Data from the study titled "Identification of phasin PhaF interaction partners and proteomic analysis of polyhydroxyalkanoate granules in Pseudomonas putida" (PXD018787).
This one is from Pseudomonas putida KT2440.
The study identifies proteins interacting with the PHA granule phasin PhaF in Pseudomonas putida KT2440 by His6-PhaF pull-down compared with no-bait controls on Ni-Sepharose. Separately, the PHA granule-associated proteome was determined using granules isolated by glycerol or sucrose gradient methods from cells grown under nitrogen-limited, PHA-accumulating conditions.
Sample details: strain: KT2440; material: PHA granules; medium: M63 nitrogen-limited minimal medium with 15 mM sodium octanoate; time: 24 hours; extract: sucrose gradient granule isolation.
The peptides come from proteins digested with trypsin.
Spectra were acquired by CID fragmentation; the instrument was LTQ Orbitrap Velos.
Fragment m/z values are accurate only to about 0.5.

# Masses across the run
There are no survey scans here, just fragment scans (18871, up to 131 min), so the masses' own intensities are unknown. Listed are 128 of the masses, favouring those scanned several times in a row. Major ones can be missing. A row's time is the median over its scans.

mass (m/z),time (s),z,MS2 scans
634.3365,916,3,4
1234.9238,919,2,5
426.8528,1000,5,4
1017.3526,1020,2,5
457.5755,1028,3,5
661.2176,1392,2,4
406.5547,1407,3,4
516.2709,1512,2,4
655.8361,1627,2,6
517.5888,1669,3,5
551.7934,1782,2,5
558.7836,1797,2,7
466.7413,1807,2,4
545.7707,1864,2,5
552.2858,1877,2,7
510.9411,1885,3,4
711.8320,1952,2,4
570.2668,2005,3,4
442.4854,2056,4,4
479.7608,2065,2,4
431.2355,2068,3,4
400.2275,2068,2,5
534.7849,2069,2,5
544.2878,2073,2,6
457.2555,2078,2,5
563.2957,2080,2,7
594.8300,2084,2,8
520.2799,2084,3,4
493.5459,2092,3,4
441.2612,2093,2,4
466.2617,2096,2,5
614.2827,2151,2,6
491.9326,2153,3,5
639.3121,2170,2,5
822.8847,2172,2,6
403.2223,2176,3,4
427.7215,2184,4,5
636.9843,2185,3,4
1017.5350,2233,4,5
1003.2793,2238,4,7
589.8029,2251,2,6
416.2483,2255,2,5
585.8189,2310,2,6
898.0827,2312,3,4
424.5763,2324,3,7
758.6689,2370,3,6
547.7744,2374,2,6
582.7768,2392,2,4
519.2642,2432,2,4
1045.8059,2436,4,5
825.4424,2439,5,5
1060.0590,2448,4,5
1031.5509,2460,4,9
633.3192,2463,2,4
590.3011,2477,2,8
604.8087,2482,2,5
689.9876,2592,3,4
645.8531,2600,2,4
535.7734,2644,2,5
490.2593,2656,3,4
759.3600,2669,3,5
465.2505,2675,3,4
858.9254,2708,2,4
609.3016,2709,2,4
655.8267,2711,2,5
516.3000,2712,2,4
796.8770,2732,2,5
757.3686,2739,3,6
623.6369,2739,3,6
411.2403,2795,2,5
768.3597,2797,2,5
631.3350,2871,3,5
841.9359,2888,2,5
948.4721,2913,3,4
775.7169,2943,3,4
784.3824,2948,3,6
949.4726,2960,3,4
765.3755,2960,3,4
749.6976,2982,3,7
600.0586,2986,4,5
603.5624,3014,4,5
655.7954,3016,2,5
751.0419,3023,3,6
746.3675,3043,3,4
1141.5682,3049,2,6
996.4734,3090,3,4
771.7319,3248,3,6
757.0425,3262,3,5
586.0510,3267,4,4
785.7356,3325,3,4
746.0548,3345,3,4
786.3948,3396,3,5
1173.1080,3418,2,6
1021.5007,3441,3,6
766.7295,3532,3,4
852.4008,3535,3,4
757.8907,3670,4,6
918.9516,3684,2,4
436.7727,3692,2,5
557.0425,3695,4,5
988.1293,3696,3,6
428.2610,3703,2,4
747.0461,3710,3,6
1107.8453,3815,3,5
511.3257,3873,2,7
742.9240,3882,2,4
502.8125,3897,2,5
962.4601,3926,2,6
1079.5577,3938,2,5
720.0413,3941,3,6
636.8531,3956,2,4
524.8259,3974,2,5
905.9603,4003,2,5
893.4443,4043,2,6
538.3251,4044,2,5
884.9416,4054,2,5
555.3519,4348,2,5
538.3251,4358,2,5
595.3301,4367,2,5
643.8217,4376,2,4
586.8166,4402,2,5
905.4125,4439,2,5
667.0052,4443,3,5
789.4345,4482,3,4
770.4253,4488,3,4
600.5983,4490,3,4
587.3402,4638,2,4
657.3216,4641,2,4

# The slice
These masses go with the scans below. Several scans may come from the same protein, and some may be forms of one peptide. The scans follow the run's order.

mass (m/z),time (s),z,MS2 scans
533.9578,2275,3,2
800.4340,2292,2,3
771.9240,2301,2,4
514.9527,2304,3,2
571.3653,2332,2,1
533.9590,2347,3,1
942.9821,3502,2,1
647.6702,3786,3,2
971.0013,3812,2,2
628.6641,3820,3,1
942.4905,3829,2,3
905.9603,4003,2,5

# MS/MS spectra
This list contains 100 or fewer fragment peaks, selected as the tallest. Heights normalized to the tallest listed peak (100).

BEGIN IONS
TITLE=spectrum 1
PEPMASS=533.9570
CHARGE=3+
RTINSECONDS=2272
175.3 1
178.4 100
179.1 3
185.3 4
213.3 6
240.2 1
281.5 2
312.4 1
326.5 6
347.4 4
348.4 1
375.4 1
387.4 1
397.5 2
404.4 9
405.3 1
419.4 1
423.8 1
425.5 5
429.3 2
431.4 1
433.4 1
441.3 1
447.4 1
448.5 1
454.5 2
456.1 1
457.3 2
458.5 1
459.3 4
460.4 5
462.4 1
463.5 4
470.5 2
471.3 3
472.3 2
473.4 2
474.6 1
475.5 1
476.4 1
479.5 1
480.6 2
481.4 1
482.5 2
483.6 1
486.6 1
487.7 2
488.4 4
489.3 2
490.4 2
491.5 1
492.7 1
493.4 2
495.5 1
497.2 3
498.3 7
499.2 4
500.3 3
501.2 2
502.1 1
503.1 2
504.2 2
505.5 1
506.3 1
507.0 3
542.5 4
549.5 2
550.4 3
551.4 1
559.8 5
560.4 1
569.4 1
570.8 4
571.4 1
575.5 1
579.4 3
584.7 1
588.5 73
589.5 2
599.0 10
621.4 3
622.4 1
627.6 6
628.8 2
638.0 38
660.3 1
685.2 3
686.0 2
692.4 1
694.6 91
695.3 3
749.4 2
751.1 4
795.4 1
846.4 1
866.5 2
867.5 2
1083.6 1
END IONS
Identified fragments:
| m/z | ion |
|---|---|
| 347.4 | y2 |
| 404.4 | y3 |
| 588.5 | y5 |
| 638.0 | y12(2+) |
| 694.6 | y13(2+) |
| 751.1 | y14(2+) |
| 213.3 | b2 |
| 326.5 | b3 |
| 425.5 | b4 |
| 507.0 | b10(2+) |
| 542.5 | b11(2+) |
| 599.0 | b12(2+) |
| 627.6 | b13(2+) |
| 579.4 | y11-H2O(2+) |
| 185.3 | a2 |
| 397.5 | a4 |
| 405.3 | y3 13C |
| 589.5 | y5 13C |
Best match: VLLVGSGKEEALGD(cam)R, 65%; alternatively VLLVGSGKE(cam)EALGDR, 20%
Localization is not certain.

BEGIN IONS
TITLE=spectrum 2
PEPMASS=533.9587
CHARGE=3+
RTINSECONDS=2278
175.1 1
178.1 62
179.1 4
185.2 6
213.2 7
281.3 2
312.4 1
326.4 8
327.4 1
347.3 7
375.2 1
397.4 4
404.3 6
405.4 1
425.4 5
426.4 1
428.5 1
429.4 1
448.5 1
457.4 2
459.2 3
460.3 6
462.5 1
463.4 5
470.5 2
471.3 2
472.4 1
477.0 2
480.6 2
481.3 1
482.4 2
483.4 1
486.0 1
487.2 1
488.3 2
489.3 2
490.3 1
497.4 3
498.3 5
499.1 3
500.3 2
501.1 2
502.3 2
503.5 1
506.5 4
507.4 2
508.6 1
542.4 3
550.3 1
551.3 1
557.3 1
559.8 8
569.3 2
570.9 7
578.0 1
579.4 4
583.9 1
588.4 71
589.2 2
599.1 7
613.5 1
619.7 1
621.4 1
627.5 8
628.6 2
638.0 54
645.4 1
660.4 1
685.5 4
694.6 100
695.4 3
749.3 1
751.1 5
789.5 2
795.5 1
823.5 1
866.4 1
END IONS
Identified fragments:
| m/z | ion |
|---|---|
| 347.3 | y3 |
| 460.3 | y4 |
| 559.8 | y10(2+) |
| 588.4 | y11(2+) |
| 638.0 | y12(2+) |
| 694.6 | y13(2+) |
| 751.1 | y14(2+) |
| 213.2 | b2 |
| 326.4 | b3 |
| 425.4 | b4 |
| 570.9 | b11(2+) |
| 627.5 | b12(2+) |
| 685.5 | y13-H2O(2+) |
| 185.2 | a2 |
| 426.4 | b4 13C |
Best match: VLLVGSGK(cam)EEALGDR, 40%; alternatively VLLVGSGKE(cam)EALGDR, 20%
Localization is not certain.

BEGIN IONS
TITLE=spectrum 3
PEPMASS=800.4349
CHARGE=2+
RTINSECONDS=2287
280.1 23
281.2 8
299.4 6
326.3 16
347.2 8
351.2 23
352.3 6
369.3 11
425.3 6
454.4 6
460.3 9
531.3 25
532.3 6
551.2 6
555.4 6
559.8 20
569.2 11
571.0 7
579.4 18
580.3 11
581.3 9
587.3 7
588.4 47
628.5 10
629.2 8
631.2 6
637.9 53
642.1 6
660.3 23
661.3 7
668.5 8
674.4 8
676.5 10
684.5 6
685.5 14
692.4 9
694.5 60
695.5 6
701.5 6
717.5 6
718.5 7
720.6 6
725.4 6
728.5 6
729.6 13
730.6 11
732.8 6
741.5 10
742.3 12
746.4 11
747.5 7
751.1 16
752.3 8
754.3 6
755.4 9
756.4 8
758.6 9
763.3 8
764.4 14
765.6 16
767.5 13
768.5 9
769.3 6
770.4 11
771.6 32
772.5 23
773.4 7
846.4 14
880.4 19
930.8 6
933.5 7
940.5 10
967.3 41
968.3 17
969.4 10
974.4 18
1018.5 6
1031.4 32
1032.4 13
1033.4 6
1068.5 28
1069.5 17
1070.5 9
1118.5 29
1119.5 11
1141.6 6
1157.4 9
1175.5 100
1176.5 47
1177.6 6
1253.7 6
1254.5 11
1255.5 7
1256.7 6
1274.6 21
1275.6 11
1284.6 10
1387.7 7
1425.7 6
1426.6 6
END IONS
Identified fragments:
| m/z | ion |
|---|---|
| 347.2 | y3 |
| 460.3 | y4 |
| 531.3 | y5 |
| 660.3 | y6 |
| 846.4 | y7 |
| 974.4 | y8 |
| 1031.4 | y9 |
| 1118.5 | y10 |
| 559.8 | y10(2+) |
| 1175.5 | y11 |
| 588.4 | y11(2+) |
| 1274.6 | y12 |
| 637.9 | y12(2+) |
| 1387.7 | y13 |
| 694.5 | y13(2+) |
| 751.1 | y14(2+) |
| 326.3 | b3 |
| 425.3 | b4 |
| 569.2 | b6 |
| 754.3 | b8 |
| 940.5 | b9 |
| 1253.7 | b12 |
| 1425.7 | b14 |
| 454.4 | a5 |
| 532.3 | y5 13C |
| 661.3 | y6 13C |
| 1032.4 | y9 13C |
| 1119.5 | y10 13C |
| 1176.5 | y11 13C |
| 1275.6 | y12 13C |
| 1426.6 | b14 13C |
Best match: VLLVGSGKE(cam)EALGDR, 70%

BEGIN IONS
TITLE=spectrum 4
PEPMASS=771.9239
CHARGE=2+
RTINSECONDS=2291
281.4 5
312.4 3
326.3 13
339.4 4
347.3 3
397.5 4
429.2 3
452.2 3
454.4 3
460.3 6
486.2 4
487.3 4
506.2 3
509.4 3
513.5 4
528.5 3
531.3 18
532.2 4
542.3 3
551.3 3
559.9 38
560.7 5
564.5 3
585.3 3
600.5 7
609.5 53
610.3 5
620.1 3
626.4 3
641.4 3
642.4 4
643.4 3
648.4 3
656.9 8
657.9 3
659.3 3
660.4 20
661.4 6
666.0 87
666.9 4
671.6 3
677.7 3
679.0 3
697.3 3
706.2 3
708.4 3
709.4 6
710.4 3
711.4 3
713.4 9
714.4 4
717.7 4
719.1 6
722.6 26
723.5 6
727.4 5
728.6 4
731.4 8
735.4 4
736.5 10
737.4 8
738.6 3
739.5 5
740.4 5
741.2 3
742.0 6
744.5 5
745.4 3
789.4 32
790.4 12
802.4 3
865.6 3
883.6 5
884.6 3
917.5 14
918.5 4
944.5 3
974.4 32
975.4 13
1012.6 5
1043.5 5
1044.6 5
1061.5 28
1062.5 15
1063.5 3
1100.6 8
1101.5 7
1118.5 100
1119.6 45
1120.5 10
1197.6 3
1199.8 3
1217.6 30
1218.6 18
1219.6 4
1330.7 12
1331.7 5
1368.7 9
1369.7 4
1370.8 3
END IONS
Identified fragments:
| m/z | ion |
|---|---|
| 347.3 | y3 |
| 460.3 | y4 |
| 531.3 | y5 |
| 660.4 | y6 |
| 789.4 | y7 |
| 917.5 | y8 |
| 974.4 | y9 |
| 1061.5 | y10 |
| 1118.5 | y11 |
| 559.9 | y11(2+) |
| 1217.6 | y12 |
| 609.5 | y12(2+) |
| 1330.7 | y13 |
| 666.0 | y13(2+) |
| 722.6 | y14(2+) |
| 326.3 | b3 |
| 626.4 | b7 |
| 883.6 | b9 |
| 1012.6 | b10 |
| 1368.7 | b14 |
| 642.4 | y6-H2O |
| 1043.5 | y10-H2O |
| 1100.6 | y11-H2O |
| 656.9 | y13-H2O(2+) |
| 713.4 | y14-H2O(2+) |
| 736.5 | b8-H2O |
| 454.4 | a5 |
| 532.2 | y5 13C |
| 661.4 | y6 13C |
| 790.4 | y7 13C |
| 884.6 | b9 13C |
| 918.5 | y8 13C |
| 975.4 | y9 13C |
| 1062.5 | y10 13C |
| 1119.6 | y11 13C |
| 1218.6 | y12 13C |
| 1331.7 | y13 13C |
| 1369.7 | b14 13C |
Best match: VLLVGSGKEEALGDR, 99%

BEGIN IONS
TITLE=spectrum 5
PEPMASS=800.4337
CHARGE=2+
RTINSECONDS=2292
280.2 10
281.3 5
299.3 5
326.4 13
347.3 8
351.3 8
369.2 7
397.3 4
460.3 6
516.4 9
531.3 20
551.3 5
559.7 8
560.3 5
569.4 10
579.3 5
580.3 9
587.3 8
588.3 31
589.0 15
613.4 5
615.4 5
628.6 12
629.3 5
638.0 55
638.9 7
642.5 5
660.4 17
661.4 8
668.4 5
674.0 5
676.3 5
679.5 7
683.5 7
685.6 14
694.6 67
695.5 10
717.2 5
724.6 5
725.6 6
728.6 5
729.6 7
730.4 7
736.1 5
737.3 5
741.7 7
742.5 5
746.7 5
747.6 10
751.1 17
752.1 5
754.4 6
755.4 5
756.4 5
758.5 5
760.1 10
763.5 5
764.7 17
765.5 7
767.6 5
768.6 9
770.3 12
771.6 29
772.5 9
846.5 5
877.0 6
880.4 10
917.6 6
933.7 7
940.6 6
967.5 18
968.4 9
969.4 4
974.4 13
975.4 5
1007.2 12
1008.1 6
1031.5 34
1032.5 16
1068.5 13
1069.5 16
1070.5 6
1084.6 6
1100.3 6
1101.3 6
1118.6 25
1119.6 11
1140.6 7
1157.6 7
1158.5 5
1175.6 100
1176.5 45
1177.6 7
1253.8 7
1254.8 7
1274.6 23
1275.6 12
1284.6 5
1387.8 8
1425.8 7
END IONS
Against scan 4, the neutral mass is about 57.02 Da heavier. The peaks in common include that scan's b3, y3, y4, y5 and y6. Shifted by that mass: that scan's b9 to 940.6, b10 to 1069.5, b14 to 1425.8, y7 to 846.5, y8 to 974.4.
Identified fragments:
| m/z | ion |
|---|---|
| 347.3 | y3 |
| 460.3 | y4 |
| 531.3 | y5 |
| 660.4 | y6 |
| 846.5 | y7 |
| 974.4 | y8 |
| 1031.5 | y9 |
| 516.4 | y9(2+) |
| 1118.6 | y10 |
| 559.7 | y10(2+) |
| 1175.6 | y11 |
| 588.3 | y11(2+) |
| 1274.6 | y12 |
| 638.0 | y12(2+) |
| 1387.8 | y13 |
| 694.6 | y13(2+) |
| 751.1 | y14(2+) |
| 326.4 | b3 |
| 569.4 | b6 |
| 754.4 | b8 |
| 940.6 | b9 |
| 1069.5 | b10 |
| 1140.6 | b11 |
| 1253.8 | b12 |
| 1425.8 | b14 |
| 1157.6 | y11-H2O |
| 685.6 | y13-H2O(2+) |
| 397.3 | a4 |
| 661.4 | y6 13C |
| 975.4 | y8 13C |
| 1032.5 | y9 13C |
| 1070.5 | b10 13C |
| 1119.6 | y10 13C |
| 1176.5 | y11 13C |
| 1254.8 | b12 13C |
| 1275.6 | y12 13C |
Best match: VLLVGSGKE(cam)EALGDR, 65%

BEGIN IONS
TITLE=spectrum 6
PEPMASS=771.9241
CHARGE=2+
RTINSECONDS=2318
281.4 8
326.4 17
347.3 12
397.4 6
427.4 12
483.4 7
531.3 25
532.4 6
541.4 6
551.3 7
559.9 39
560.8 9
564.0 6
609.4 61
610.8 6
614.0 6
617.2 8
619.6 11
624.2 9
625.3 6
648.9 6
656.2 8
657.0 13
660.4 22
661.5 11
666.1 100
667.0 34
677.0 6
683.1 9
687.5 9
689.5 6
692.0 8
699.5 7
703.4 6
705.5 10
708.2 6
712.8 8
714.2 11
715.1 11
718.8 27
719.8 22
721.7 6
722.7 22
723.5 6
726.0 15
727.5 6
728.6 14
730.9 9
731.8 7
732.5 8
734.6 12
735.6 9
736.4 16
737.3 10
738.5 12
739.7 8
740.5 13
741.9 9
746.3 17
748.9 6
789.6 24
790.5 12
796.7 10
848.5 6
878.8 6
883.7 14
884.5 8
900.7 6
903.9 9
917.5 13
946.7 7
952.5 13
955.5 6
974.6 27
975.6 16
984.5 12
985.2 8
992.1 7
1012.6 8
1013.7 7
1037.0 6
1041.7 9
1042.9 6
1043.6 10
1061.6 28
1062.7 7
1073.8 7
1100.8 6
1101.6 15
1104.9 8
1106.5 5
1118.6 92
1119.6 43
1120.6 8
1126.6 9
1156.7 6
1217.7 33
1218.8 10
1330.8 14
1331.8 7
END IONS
Same precursor as scan 4 and at about the same time. The peaks in common include that scan's y10, y11, y11(2+), y12, y12(2+), y13, y13(2+) and y14(2+).
Identified fragments:
| m/z | ion |
|---|---|
| 347.3 | y3 |
| 531.3 | y5 |
| 660.4 | y6 |
| 789.6 | y7 |
| 917.5 | y8 |
| 974.6 | y9 |
| 1061.6 | y10 |
| 1118.6 | y11 |
| 559.9 | y11(2+) |
| 1217.7 | y12 |
| 609.4 | y12(2+) |
| 1330.8 | y13 |
| 666.1 | y13(2+) |
| 722.7 | y14(2+) |
| 326.4 | b3 |
| 883.7 | b9 |
| 1012.6 | b10 |
| 1043.6 | y10-H2O |
| 1101.6 | y11-NH3 |
| 397.4 | a4 |
| 541.4 | a6 |
| 532.4 | y5 13C |
| 661.5 | y6 13C |
| 790.5 | y7 13C |
| 884.5 | b9 13C |
| 975.6 | y9 13C |
| 1062.7 | y10 13C |
| 1119.6 | y11 13C |
| 1218.8 | y12 13C |
| 1331.8 | y13 13C |
Best match: VLLVGSGKEEALGDR, 99%

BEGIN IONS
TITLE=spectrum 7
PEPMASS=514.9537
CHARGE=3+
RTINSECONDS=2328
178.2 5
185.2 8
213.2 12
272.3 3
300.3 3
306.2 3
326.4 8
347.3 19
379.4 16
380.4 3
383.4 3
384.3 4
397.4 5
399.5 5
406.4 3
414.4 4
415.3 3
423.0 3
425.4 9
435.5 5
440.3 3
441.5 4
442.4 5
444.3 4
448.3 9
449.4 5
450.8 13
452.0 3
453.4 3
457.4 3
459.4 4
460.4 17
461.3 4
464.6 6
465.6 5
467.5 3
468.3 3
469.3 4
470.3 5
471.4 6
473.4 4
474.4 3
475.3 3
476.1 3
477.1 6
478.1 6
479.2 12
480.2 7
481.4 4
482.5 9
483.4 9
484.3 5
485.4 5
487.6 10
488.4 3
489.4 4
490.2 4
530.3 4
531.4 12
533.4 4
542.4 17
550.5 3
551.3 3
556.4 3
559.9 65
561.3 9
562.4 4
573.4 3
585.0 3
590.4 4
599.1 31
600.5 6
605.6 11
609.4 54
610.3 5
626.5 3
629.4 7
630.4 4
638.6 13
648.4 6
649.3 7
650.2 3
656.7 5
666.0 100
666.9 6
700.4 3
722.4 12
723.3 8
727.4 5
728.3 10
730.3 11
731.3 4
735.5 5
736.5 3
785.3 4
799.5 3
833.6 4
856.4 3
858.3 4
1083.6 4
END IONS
Same neutral mass as scan 6, in a different charge state and at about the same time. The peaks in common include scan 6's b3, y3, y5, y11(2+), y12(2+), y13(2+) and y14(2+).
Identified fragments:
| m/z | ion |
|---|---|
| 347.3 | y3 |
| 460.4 | y4 |
| 531.4 | y5 |
| 487.6 | y9(2+) |
| 559.9 | y11(2+) |
| 609.4 | y12(2+) |
| 666.0 | y13(2+) |
| 722.4 | y14(2+) |
| 213.2 | b2 |
| 326.4 | b3 |
| 425.4 | b4 |
| 482.5 | b5 |
| 626.5 | b7 |
| 542.4 | b11(2+) |
| 599.1 | b12(2+) |
| 272.3 | y2-H2O |
| 461.3 | y4 13C |
Best match: VLLVGSGKEEALGDR, 99%

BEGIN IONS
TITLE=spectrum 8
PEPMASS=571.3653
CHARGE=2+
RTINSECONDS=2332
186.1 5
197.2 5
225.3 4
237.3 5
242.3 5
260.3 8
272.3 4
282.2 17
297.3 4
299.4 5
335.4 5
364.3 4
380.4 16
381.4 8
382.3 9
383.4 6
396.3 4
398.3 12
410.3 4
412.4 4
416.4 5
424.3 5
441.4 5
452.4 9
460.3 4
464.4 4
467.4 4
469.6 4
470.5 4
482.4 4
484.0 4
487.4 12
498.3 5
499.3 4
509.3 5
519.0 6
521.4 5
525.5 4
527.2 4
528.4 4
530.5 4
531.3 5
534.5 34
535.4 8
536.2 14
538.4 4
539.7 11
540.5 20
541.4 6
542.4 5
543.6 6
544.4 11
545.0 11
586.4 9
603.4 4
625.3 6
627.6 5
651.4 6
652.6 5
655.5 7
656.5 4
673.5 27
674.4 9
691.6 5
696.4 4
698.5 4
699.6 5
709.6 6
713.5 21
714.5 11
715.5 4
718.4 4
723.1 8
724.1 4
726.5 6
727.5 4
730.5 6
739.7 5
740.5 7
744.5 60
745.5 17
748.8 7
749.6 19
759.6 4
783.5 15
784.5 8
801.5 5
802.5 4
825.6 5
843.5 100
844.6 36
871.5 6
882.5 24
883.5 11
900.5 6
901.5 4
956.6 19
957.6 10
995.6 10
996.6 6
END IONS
Identified fragments:
| m/z | ion |
|---|---|
| 260.3 | y2 |
| 416.4 | y4 |
| 487.4 | y5 |
| 586.4 | y6 |
| 673.5 | y7 |
| 744.5 | y8 |
| 843.5 | y9 |
| 956.6 | y10 |
| 398.3 | b3 |
| 783.5 | b8 |
| 882.5 | b9 |
| 995.6 | b10 |
| 825.6 | y9-H2O |
| 282.2 | b2-NH3 |
| 380.4 | b3-H2O |
| 452.4 | b4-NH3 |
| 538.4 | b5-H2O |
| 441.4 | a4 |
| 674.4 | y7 13C |
| 745.5 | y8 13C |
| 784.5 | b8 13C |
| 844.6 | y9 13C |
| 883.5 | b9 13C |
| 957.6 | y10 13C |
| 996.6 | b10 13C |
Best match: K(cam)LVASVAGVLK, 50%; alternatively (cam)-KLVASVAGVLK, 40%
Localization is not certain.

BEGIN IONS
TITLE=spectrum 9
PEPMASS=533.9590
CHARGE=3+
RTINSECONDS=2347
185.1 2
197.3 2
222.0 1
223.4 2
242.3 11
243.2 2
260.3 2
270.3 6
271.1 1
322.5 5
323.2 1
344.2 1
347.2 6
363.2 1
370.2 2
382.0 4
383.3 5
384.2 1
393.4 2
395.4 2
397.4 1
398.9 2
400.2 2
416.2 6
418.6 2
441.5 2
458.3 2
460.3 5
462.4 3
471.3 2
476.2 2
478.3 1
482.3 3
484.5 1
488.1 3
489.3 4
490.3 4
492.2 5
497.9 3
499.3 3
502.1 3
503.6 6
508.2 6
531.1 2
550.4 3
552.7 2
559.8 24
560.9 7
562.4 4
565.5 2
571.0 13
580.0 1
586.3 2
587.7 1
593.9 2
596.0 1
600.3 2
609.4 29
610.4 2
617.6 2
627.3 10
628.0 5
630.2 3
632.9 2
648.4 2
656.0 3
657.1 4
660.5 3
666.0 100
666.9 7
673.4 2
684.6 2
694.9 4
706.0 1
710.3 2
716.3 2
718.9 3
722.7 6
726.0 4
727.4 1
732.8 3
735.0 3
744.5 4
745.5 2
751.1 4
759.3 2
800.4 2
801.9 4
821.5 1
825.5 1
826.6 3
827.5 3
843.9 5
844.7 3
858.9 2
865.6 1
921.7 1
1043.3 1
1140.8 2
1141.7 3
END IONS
Against scan 7, the neutral mass is about 57.02 Da heavier. The peaks in common include that scan's y3, y4, y11(2+), y12(2+), y13(2+) and y14(2+). Moved by the same mass, divided by the ion's charge: scan 7's b2 to 270.3, b3 to 383.3, b11(2+) to 571.0, b12(2+) to 627.3.
Identified fragments:
| m/z | ion |
|---|---|
| 347.2 | y3 |
| 460.3 | y4 |
| 660.5 | y6 |
| 559.8 | y11(2+) |
| 609.4 | y12(2+) |
| 666.0 | y13(2+) |
| 722.7 | y14(2+) |
| 270.3 | b2 |
| 383.3 | b3 |
| 571.0 | b11(2+) |
| 627.3 | b12(2+) |
| 656.0 | b13(2+) |
| 242.3 | a2 |
| 384.2 | b3 13C |
Best match: (cam)-VLLVGSGKEEALGDR, 65%

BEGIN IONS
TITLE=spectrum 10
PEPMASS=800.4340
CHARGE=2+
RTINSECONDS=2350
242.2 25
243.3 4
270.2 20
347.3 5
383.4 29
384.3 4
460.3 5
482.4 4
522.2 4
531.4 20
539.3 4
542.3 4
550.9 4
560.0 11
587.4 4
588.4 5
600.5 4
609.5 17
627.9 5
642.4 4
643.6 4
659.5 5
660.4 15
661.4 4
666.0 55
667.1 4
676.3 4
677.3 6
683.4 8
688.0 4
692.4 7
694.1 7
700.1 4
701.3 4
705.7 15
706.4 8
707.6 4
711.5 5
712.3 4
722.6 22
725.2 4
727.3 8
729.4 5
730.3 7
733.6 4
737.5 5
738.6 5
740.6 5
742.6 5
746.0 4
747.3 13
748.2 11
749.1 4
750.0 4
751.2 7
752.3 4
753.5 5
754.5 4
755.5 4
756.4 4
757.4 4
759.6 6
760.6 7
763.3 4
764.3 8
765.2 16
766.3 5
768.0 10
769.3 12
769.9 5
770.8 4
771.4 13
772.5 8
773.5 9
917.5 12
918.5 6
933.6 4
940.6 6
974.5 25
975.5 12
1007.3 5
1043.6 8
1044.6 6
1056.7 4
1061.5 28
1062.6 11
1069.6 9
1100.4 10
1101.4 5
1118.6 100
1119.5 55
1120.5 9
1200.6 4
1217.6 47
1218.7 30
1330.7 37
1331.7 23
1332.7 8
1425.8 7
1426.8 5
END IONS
Relative to scan 7, the neutral mass is about 57.01 Da heavier. Shared peaks include that scan's y3, y4, y5, y11(2+), y12(2+), y13(2+) and y14(2+). Moved by the same mass: scan 7's b2 to 270.2, b3 to 383.4, b4 to 482.4, b5 to 539.3, b7 to 683.4.
Identified fragments:
| m/z | ion |
|---|---|
| 347.3 | y3 |
| 460.3 | y4 |
| 531.4 | y5 |
| 660.4 | y6 |
| 917.5 | y8 |
| 974.5 | y9 |
| 1061.5 | y10 |
| 1118.6 | y11 |
| 560.0 | y11(2+) |
| 1217.6 | y12 |
| 609.5 | y12(2+) |
| 1330.7 | y13 |
| 666.0 | y13(2+) |
| 722.6 | y14(2+) |
| 270.2 | b2 |
| 383.4 | b3 |
| 482.4 | b4 |
| 539.3 | b5 |
| 683.4 | b7 |
| 940.6 | b9 |
| 1069.6 | b10 |
| 1425.8 | b14 |
| 642.4 | y6-H2O |
| 771.4 | y7-H2O |
| 1043.6 | y10-H2O |
| 1200.6 | y12-NH3 |
| 242.2 | a2 |
| 384.3 | b3 13C |
| 661.4 | y6 13C |
| 772.5 | y7-H2O 13C |
| 918.5 | y8 13C |
| 975.5 | y9 13C |
| 1062.6 | y10 13C |
| 1119.5 | y11 13C |
| 1218.7 | y12 13C |
| 1331.7 | y13 13C |
Best match: (cam)-VLLVGSGKEEALGDR, 65%

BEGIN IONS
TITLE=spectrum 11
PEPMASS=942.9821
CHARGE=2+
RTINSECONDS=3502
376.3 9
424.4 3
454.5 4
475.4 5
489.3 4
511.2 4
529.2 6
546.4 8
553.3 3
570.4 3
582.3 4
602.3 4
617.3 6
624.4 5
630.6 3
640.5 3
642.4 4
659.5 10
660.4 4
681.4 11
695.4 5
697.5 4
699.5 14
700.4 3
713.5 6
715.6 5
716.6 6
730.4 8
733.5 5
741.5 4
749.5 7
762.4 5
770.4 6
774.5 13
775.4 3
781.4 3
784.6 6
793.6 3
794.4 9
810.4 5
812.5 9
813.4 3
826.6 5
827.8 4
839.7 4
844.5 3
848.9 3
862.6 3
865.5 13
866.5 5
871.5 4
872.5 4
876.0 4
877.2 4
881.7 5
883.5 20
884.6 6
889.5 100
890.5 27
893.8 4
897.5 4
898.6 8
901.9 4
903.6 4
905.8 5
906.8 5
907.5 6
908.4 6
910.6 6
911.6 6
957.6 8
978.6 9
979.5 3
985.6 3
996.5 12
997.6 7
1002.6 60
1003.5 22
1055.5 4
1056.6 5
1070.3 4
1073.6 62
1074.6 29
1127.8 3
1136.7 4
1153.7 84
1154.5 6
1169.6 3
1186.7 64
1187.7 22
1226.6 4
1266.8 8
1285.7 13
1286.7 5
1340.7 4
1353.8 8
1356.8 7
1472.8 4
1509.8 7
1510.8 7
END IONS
Identified fragments:
| m/z | ion |
|---|---|
| 376.3 | y3 |
| 475.4 | y4 |
| 546.4 | y5 |
| 659.5 | y6 |
| 774.5 | y7 |
| 889.5 | y8 |
| 1002.6 | y9 |
| 1073.6 | y10 |
| 1186.7 | y11 |
| 1285.7 | y12 |
| 1356.8 | y13 |
| 529.2 | b6 |
| 699.5 | b8 |
| 812.5 | b9 |
| 883.5 | b10 |
| 996.5 | b11 |
| 1226.6 | b13 |
| 1509.8 | b16 |
| 642.4 | y6-NH3 |
| 871.5 | y8-H2O |
| 872.5 | y8-NH3 |
| 985.6 | y9-NH3 |
| 1055.5 | y10-H2O |
| 1056.6 | y10-NH3 |
| 1169.6 | y11-NH3 |
| 511.2 | b6-H2O |
| 582.3 | b7-H2O |
| 681.4 | b8-H2O |
| 794.4 | b9-H2O |
| 865.5 | b10-H2O |
| 978.6 | b11-H2O |
| 660.4 | y6 13C |
| 700.4 | b8 13C |
| 775.4 | y7 13C |
| 813.4 | b9 13C |
| 884.6 | b10 13C |
| 890.5 | y8 13C |
| 997.6 | b11 13C |
| 1003.5 | y9 13C |
| 1074.6 | y10 13C |
| 1187.7 | y11 13C |
| 1286.7 | y12 13C |
| 1510.8 | b16 13C |
Best match: GLN(deam)GADAVLALDDIAVSNR, 85%

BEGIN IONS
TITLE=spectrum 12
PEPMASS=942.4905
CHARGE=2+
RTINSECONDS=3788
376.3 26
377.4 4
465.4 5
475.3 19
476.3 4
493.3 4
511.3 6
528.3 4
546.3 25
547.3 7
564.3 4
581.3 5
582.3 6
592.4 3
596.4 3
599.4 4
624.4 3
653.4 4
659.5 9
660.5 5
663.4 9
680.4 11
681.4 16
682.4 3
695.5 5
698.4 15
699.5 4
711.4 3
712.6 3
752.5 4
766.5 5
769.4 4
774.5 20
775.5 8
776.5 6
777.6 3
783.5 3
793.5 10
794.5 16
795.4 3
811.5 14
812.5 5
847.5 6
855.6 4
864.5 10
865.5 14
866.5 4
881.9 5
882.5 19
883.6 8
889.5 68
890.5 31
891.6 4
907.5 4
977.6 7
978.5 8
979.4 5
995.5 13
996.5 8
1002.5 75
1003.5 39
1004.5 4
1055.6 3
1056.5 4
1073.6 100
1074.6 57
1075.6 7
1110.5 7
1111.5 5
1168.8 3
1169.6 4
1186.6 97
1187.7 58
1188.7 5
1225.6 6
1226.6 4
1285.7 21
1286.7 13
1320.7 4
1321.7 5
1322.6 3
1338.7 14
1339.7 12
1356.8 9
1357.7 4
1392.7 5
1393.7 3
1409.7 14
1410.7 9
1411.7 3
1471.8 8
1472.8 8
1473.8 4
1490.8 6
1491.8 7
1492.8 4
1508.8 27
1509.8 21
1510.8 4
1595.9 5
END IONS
Against scan 11, the neutral mass is about 0.98 Da lighter. Recurring here: that scan's y6, y7, y8, y9, y10, y11, y12 and y13.
Identified fragments:
| m/z | ion |
|---|---|
| 376.3 | y3 |
| 475.3 | y4 |
| 546.3 | y5 |
| 659.5 | y6 |
| 774.5 | y7 |
| 889.5 | y8 |
| 1002.5 | y9 |
| 1073.6 | y10 |
| 1186.6 | y11 |
| 1285.7 | y12 |
| 1356.8 | y13 |
| 1471.8 | y14 |
| 528.3 | b6 |
| 599.4 | b7 |
| 698.4 | b8 |
| 811.5 | b9 |
| 882.5 | b10 |
| 995.5 | b11 |
| 1110.5 | b12 |
| 1225.6 | b13 |
| 1338.7 | b14 |
| 1409.7 | b15 |
| 1508.8 | b16 |
| 1595.9 | b17 |
| 1055.6 | y10-H2O |
| 1056.5 | y10-NH3 |
| 1168.8 | y11-H2O |
| 1169.6 | y11-NH3 |
| 511.3 | b6-NH3 |
| 581.3 | b7-H2O |
| 582.3 | b7-NH3 |
| 680.4 | b8-H2O |
| 681.4 | b8-NH3 |
| 793.5 | b9-H2O |
| 794.5 | b9-NH3 |
| 864.5 | b10-H2O |
| 865.5 | b10-NH3 |
| 977.6 | b11-H2O |
| 978.5 | b11-NH3 |
| 1320.7 | b14-H2O |
| 1321.7 | b14-NH3 |
| 1392.7 | b15-NH3 |
| 1490.8 | b16-H2O |
| 1491.8 | b16-NH3 |
| 377.4 | y3 13C |
| 476.3 | y4 13C |
| 547.3 | y5 13C |
| 660.5 | y6 13C |
| 682.4 | b8-NH3 13C |
| 699.5 | b8 13C |
| 775.5 | y7 13C |
| 795.4 | b9-NH3 13C |
| 812.5 | b9 13C |
| 866.5 | b10-NH3 13C |
| 883.6 | b10 13C |
| 890.5 | y8 13C |
| 979.4 | b11-NH3 13C |
| 996.5 | b11 13C |
| 1003.5 | y9 13C |
| 1074.6 | y10 13C |
| 1111.5 | b12 13C |
| 1187.7 | y11 13C |
| 1226.6 | b13 13C |
| 1286.7 | y12 13C |
| 1322.6 | b14-NH3 13C |
| 1339.7 | b14 13C |
| 1357.7 | y13 13C |
| 1393.7 | b15-NH3 13C |
| 1410.7 | b15 13C |
| 1472.8 | y14 13C |
| 1492.8 | b16-NH3 13C |
| 1509.8 | b16 13C |
Best match: GLNGADAVLALDDIAVSNR, 99%

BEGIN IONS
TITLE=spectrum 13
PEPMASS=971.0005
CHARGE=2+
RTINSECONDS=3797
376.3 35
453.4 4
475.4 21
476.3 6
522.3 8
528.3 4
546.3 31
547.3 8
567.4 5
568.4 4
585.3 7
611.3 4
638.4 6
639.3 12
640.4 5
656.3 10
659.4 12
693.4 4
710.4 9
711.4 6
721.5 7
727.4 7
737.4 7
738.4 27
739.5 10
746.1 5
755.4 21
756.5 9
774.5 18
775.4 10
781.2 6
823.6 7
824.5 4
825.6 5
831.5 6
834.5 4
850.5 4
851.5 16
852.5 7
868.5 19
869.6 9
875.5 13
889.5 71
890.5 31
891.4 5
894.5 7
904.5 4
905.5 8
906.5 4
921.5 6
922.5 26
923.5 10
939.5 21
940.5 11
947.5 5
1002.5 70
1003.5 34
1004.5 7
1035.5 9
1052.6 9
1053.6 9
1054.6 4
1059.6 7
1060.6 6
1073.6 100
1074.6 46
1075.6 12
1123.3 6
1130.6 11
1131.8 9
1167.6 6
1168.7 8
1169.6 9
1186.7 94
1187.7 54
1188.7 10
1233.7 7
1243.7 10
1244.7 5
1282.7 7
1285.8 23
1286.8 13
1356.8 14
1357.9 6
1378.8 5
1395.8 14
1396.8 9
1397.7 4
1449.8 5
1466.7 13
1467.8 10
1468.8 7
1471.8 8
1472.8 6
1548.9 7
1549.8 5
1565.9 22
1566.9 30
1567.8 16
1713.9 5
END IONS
Identified fragments: none made
Best match: unknown

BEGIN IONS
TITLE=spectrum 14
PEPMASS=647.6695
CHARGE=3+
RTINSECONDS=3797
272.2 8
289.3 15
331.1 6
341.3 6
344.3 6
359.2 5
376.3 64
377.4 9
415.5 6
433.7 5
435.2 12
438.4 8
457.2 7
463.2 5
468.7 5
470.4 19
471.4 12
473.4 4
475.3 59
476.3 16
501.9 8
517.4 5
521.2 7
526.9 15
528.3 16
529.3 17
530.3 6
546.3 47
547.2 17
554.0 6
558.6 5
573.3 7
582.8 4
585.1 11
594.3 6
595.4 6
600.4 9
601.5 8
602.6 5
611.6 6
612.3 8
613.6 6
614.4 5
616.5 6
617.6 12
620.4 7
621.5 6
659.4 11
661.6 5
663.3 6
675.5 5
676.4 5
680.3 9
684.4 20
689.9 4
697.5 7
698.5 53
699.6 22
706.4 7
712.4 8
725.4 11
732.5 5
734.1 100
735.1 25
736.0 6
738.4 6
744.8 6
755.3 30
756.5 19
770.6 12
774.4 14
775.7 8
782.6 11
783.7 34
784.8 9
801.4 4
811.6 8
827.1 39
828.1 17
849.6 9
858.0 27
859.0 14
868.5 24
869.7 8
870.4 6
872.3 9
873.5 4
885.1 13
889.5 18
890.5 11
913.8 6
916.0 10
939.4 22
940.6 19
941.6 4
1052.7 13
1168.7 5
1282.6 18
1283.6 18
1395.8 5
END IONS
Compared with scan 12, this peptide measures about 57.02 Da heavier. Shared peaks include scan 12's y3, y4, y5, y6, y7 and y8. Shifted by that mass: that scan's b8 to 755.3, b9 to 868.5, b10 to 939.4, b11 to 1052.7, b13 to 1282.6.
Identified fragments:
| m/z | ion |
|---|---|
| 289.3 | y2 |
| 376.3 | y3 |
| 475.3 | y4 |
| 546.3 | y5 |
| 659.4 | y6 |
| 774.4 | y7 |
| 889.5 | y8 |
| 501.9 | y9(2+) |
| 755.3 | b8 |
| 868.5 | b9 |
| 435.2 | b9(2+) |
| 939.4 | b10 |
| 470.4 | b10(2+) |
| 1052.7 | b11 |
| 526.9 | b11(2+) |
| 1282.6 | b13 |
| 1395.8 | b14 |
| 698.5 | b14(2+) |
| 734.1 | b15(2+) |
| 783.7 | b16(2+) |
| 827.1 | b17(2+) |
| 272.2 | y2-NH3 |
| 359.2 | y3-NH3 |
| 457.2 | y4-H2O |
| 872.3 | y8-NH3 |
| 738.4 | b8-NH3 |
| 528.3 | y5-H2O or y10-H2O(2+) |
| 377.4 | y3 13C |
| 476.3 | y4 13C |
| 547.2 | y5 13C |
| 869.7 | b9 13C |
| 873.5 | y8-NH3 13C |
| 890.5 | y8 13C |
| 1283.6 | b13 13C |
Best match: (cam)-GLNGADAVLALDDIAVSNR, 85%

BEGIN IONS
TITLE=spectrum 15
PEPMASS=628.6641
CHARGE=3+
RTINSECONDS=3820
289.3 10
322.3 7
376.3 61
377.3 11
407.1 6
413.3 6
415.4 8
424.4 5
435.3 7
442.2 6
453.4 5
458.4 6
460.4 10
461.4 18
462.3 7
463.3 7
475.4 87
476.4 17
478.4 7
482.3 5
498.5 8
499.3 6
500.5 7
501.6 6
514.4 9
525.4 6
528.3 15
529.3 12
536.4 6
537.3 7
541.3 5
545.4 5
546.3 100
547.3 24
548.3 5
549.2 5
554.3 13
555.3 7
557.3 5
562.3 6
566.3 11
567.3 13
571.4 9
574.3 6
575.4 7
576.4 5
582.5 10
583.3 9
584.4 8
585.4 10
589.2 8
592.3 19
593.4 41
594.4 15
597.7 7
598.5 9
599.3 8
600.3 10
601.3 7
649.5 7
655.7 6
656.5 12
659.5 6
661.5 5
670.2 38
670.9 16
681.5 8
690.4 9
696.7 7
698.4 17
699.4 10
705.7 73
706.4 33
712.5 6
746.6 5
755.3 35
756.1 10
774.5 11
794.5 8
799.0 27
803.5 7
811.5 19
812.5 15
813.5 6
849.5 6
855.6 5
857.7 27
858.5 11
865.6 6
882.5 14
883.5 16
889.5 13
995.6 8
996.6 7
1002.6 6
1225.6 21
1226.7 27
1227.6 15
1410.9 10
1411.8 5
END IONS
Same neutral mass as scan 12, in a different charge state. Recurring here: that scan's b13, y3, y4, y5, y6, y7, y8 and y9.
Identified fragments:
| m/z | ion |
|---|---|
| 289.3 | y2 |
| 376.3 | y3 |
| 475.4 | y4 |
| 546.3 | y5 |
| 659.5 | y6 |
| 774.5 | y7 |
| 889.5 | y8 |
| 1002.6 | y9 |
| 537.3 | y10(2+) |
| 857.7 | y17(2+) |
| 413.3 | b5 |
| 528.3 | b6 |
| 698.4 | b8 |
| 811.5 | b9 |
| 882.5 | b10 |
| 995.6 | b11 |
| 1225.6 | b13 |
| 670.2 | b14(2+) |
| 705.7 | b15(2+) |
| 755.3 | b16(2+) |
| 855.6 | b18(2+) |
| 377.3 | y3 13C |
| 476.4 | y4 13C |
| 547.3 | y5 13C |
| 699.4 | b8 13C |
Best match: GLNGADAVLALDDIAVSNR, 99%

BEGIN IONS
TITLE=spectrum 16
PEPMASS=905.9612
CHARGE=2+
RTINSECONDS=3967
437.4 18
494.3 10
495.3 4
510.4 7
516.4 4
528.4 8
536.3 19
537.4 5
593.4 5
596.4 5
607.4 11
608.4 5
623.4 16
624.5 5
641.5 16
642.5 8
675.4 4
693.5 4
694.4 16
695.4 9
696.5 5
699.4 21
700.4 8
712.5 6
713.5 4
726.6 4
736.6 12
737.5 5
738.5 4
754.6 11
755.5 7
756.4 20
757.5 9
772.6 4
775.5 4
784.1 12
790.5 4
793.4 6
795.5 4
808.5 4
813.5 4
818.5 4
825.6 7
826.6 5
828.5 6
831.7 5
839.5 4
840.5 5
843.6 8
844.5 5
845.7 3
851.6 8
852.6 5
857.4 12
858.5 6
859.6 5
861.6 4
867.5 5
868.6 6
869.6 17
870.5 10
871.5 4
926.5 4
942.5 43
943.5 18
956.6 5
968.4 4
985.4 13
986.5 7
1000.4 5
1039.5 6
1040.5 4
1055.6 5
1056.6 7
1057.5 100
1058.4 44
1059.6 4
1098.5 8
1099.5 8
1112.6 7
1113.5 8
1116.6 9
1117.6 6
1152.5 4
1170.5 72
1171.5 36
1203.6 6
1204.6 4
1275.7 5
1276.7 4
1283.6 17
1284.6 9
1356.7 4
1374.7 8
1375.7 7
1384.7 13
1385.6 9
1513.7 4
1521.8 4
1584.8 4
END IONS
Identified fragments:
| m/z | ion |
|---|---|
| 437.4 | y3 |
| 536.3 | y4 |
| 699.4 | y5 |
| 942.5 | y7 |
| 1057.5 | y8 |
| 1170.5 | y9 |
| 1283.6 | y10 |
| 1384.7 | y11 |
| 1513.7 | y12 |
| 1584.8 | y13 |
| 528.4 | b5 |
| 641.5 | b6 |
| 754.6 | b7 |
| 869.6 | b8 |
| 926.5 | b9 |
| 1112.6 | b10 |
| 1275.7 | b11 |
| 1374.7 | b12 |
| 1521.8 | b13 |
| 867.5 | y6-H2O |
| 1039.5 | y8-H2O |
| 1152.5 | y9-H2O |
| 784.1 | y13-H2O(2+) |
| 510.4 | b5-H2O |
| 623.4 | b6-H2O |
| 736.6 | b7-H2O |
| 851.6 | b8-H2O |
| 1356.7 | b12-H2O |
| 537.4 | y4 13C |
| 700.4 | y5 13C |
| 737.5 | b7-H2O 13C |
| 755.5 | b7 13C |
| 852.6 | b8-H2O 13C |
| 870.5 | b8 13C |
| 943.5 | y7 13C |
| 1058.4 | y8 13C |
| 1171.5 | y9 13C |
| 1276.7 | b11 13C |
| 1284.6 | y10 13C |
| 1375.7 | b12 13C |
| 1385.6 | y11 13C |
Best match: LLAETLLDGE(cam)YVFDR, 70%

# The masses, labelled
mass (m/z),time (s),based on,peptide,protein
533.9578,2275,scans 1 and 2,VLLVGSGKEEALGD(cam)R (site uncertain),pepA
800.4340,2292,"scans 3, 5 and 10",VLLVGSGKE(cam)EALGDR (uncertain),"pepA, if the peptide is right"
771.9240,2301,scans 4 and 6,VLLVGSGKEEALGDR,pepA
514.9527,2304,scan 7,VLLVGSGKEEALGDR,pepA
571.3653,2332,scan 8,K(cam)LVASVAGVLK (site uncertain),pepA
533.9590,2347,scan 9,(cam)-VLLVGSGKEEALGDR (uncertain),"pepA, if the peptide is right"
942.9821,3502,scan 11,GLN(deam)GADAVLALDDIAVSNR,pepA
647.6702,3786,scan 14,(cam)-GLNGADAVLALDDIAVSNR,pepA
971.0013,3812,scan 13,unknown,-
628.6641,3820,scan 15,GLNGADAVLALDDIAVSNR,pepA
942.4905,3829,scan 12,GLNGADAVLALDDIAVSNR,pepA
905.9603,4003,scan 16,LLAETLLDGE(cam)YVFDR (uncertain),"pepA, if the peptide is right"

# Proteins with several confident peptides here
- Scans 1, 4, 6, 7, 8, 11, 12, 14 and 15: 3 peptides of Probable cytosol aminopeptidase (pepA, Q88P73). These scans cover residues 73-87 and 91-120 of its 497 residues. Scans 2, 3, 5, 9, 10 and 16 may belong here too.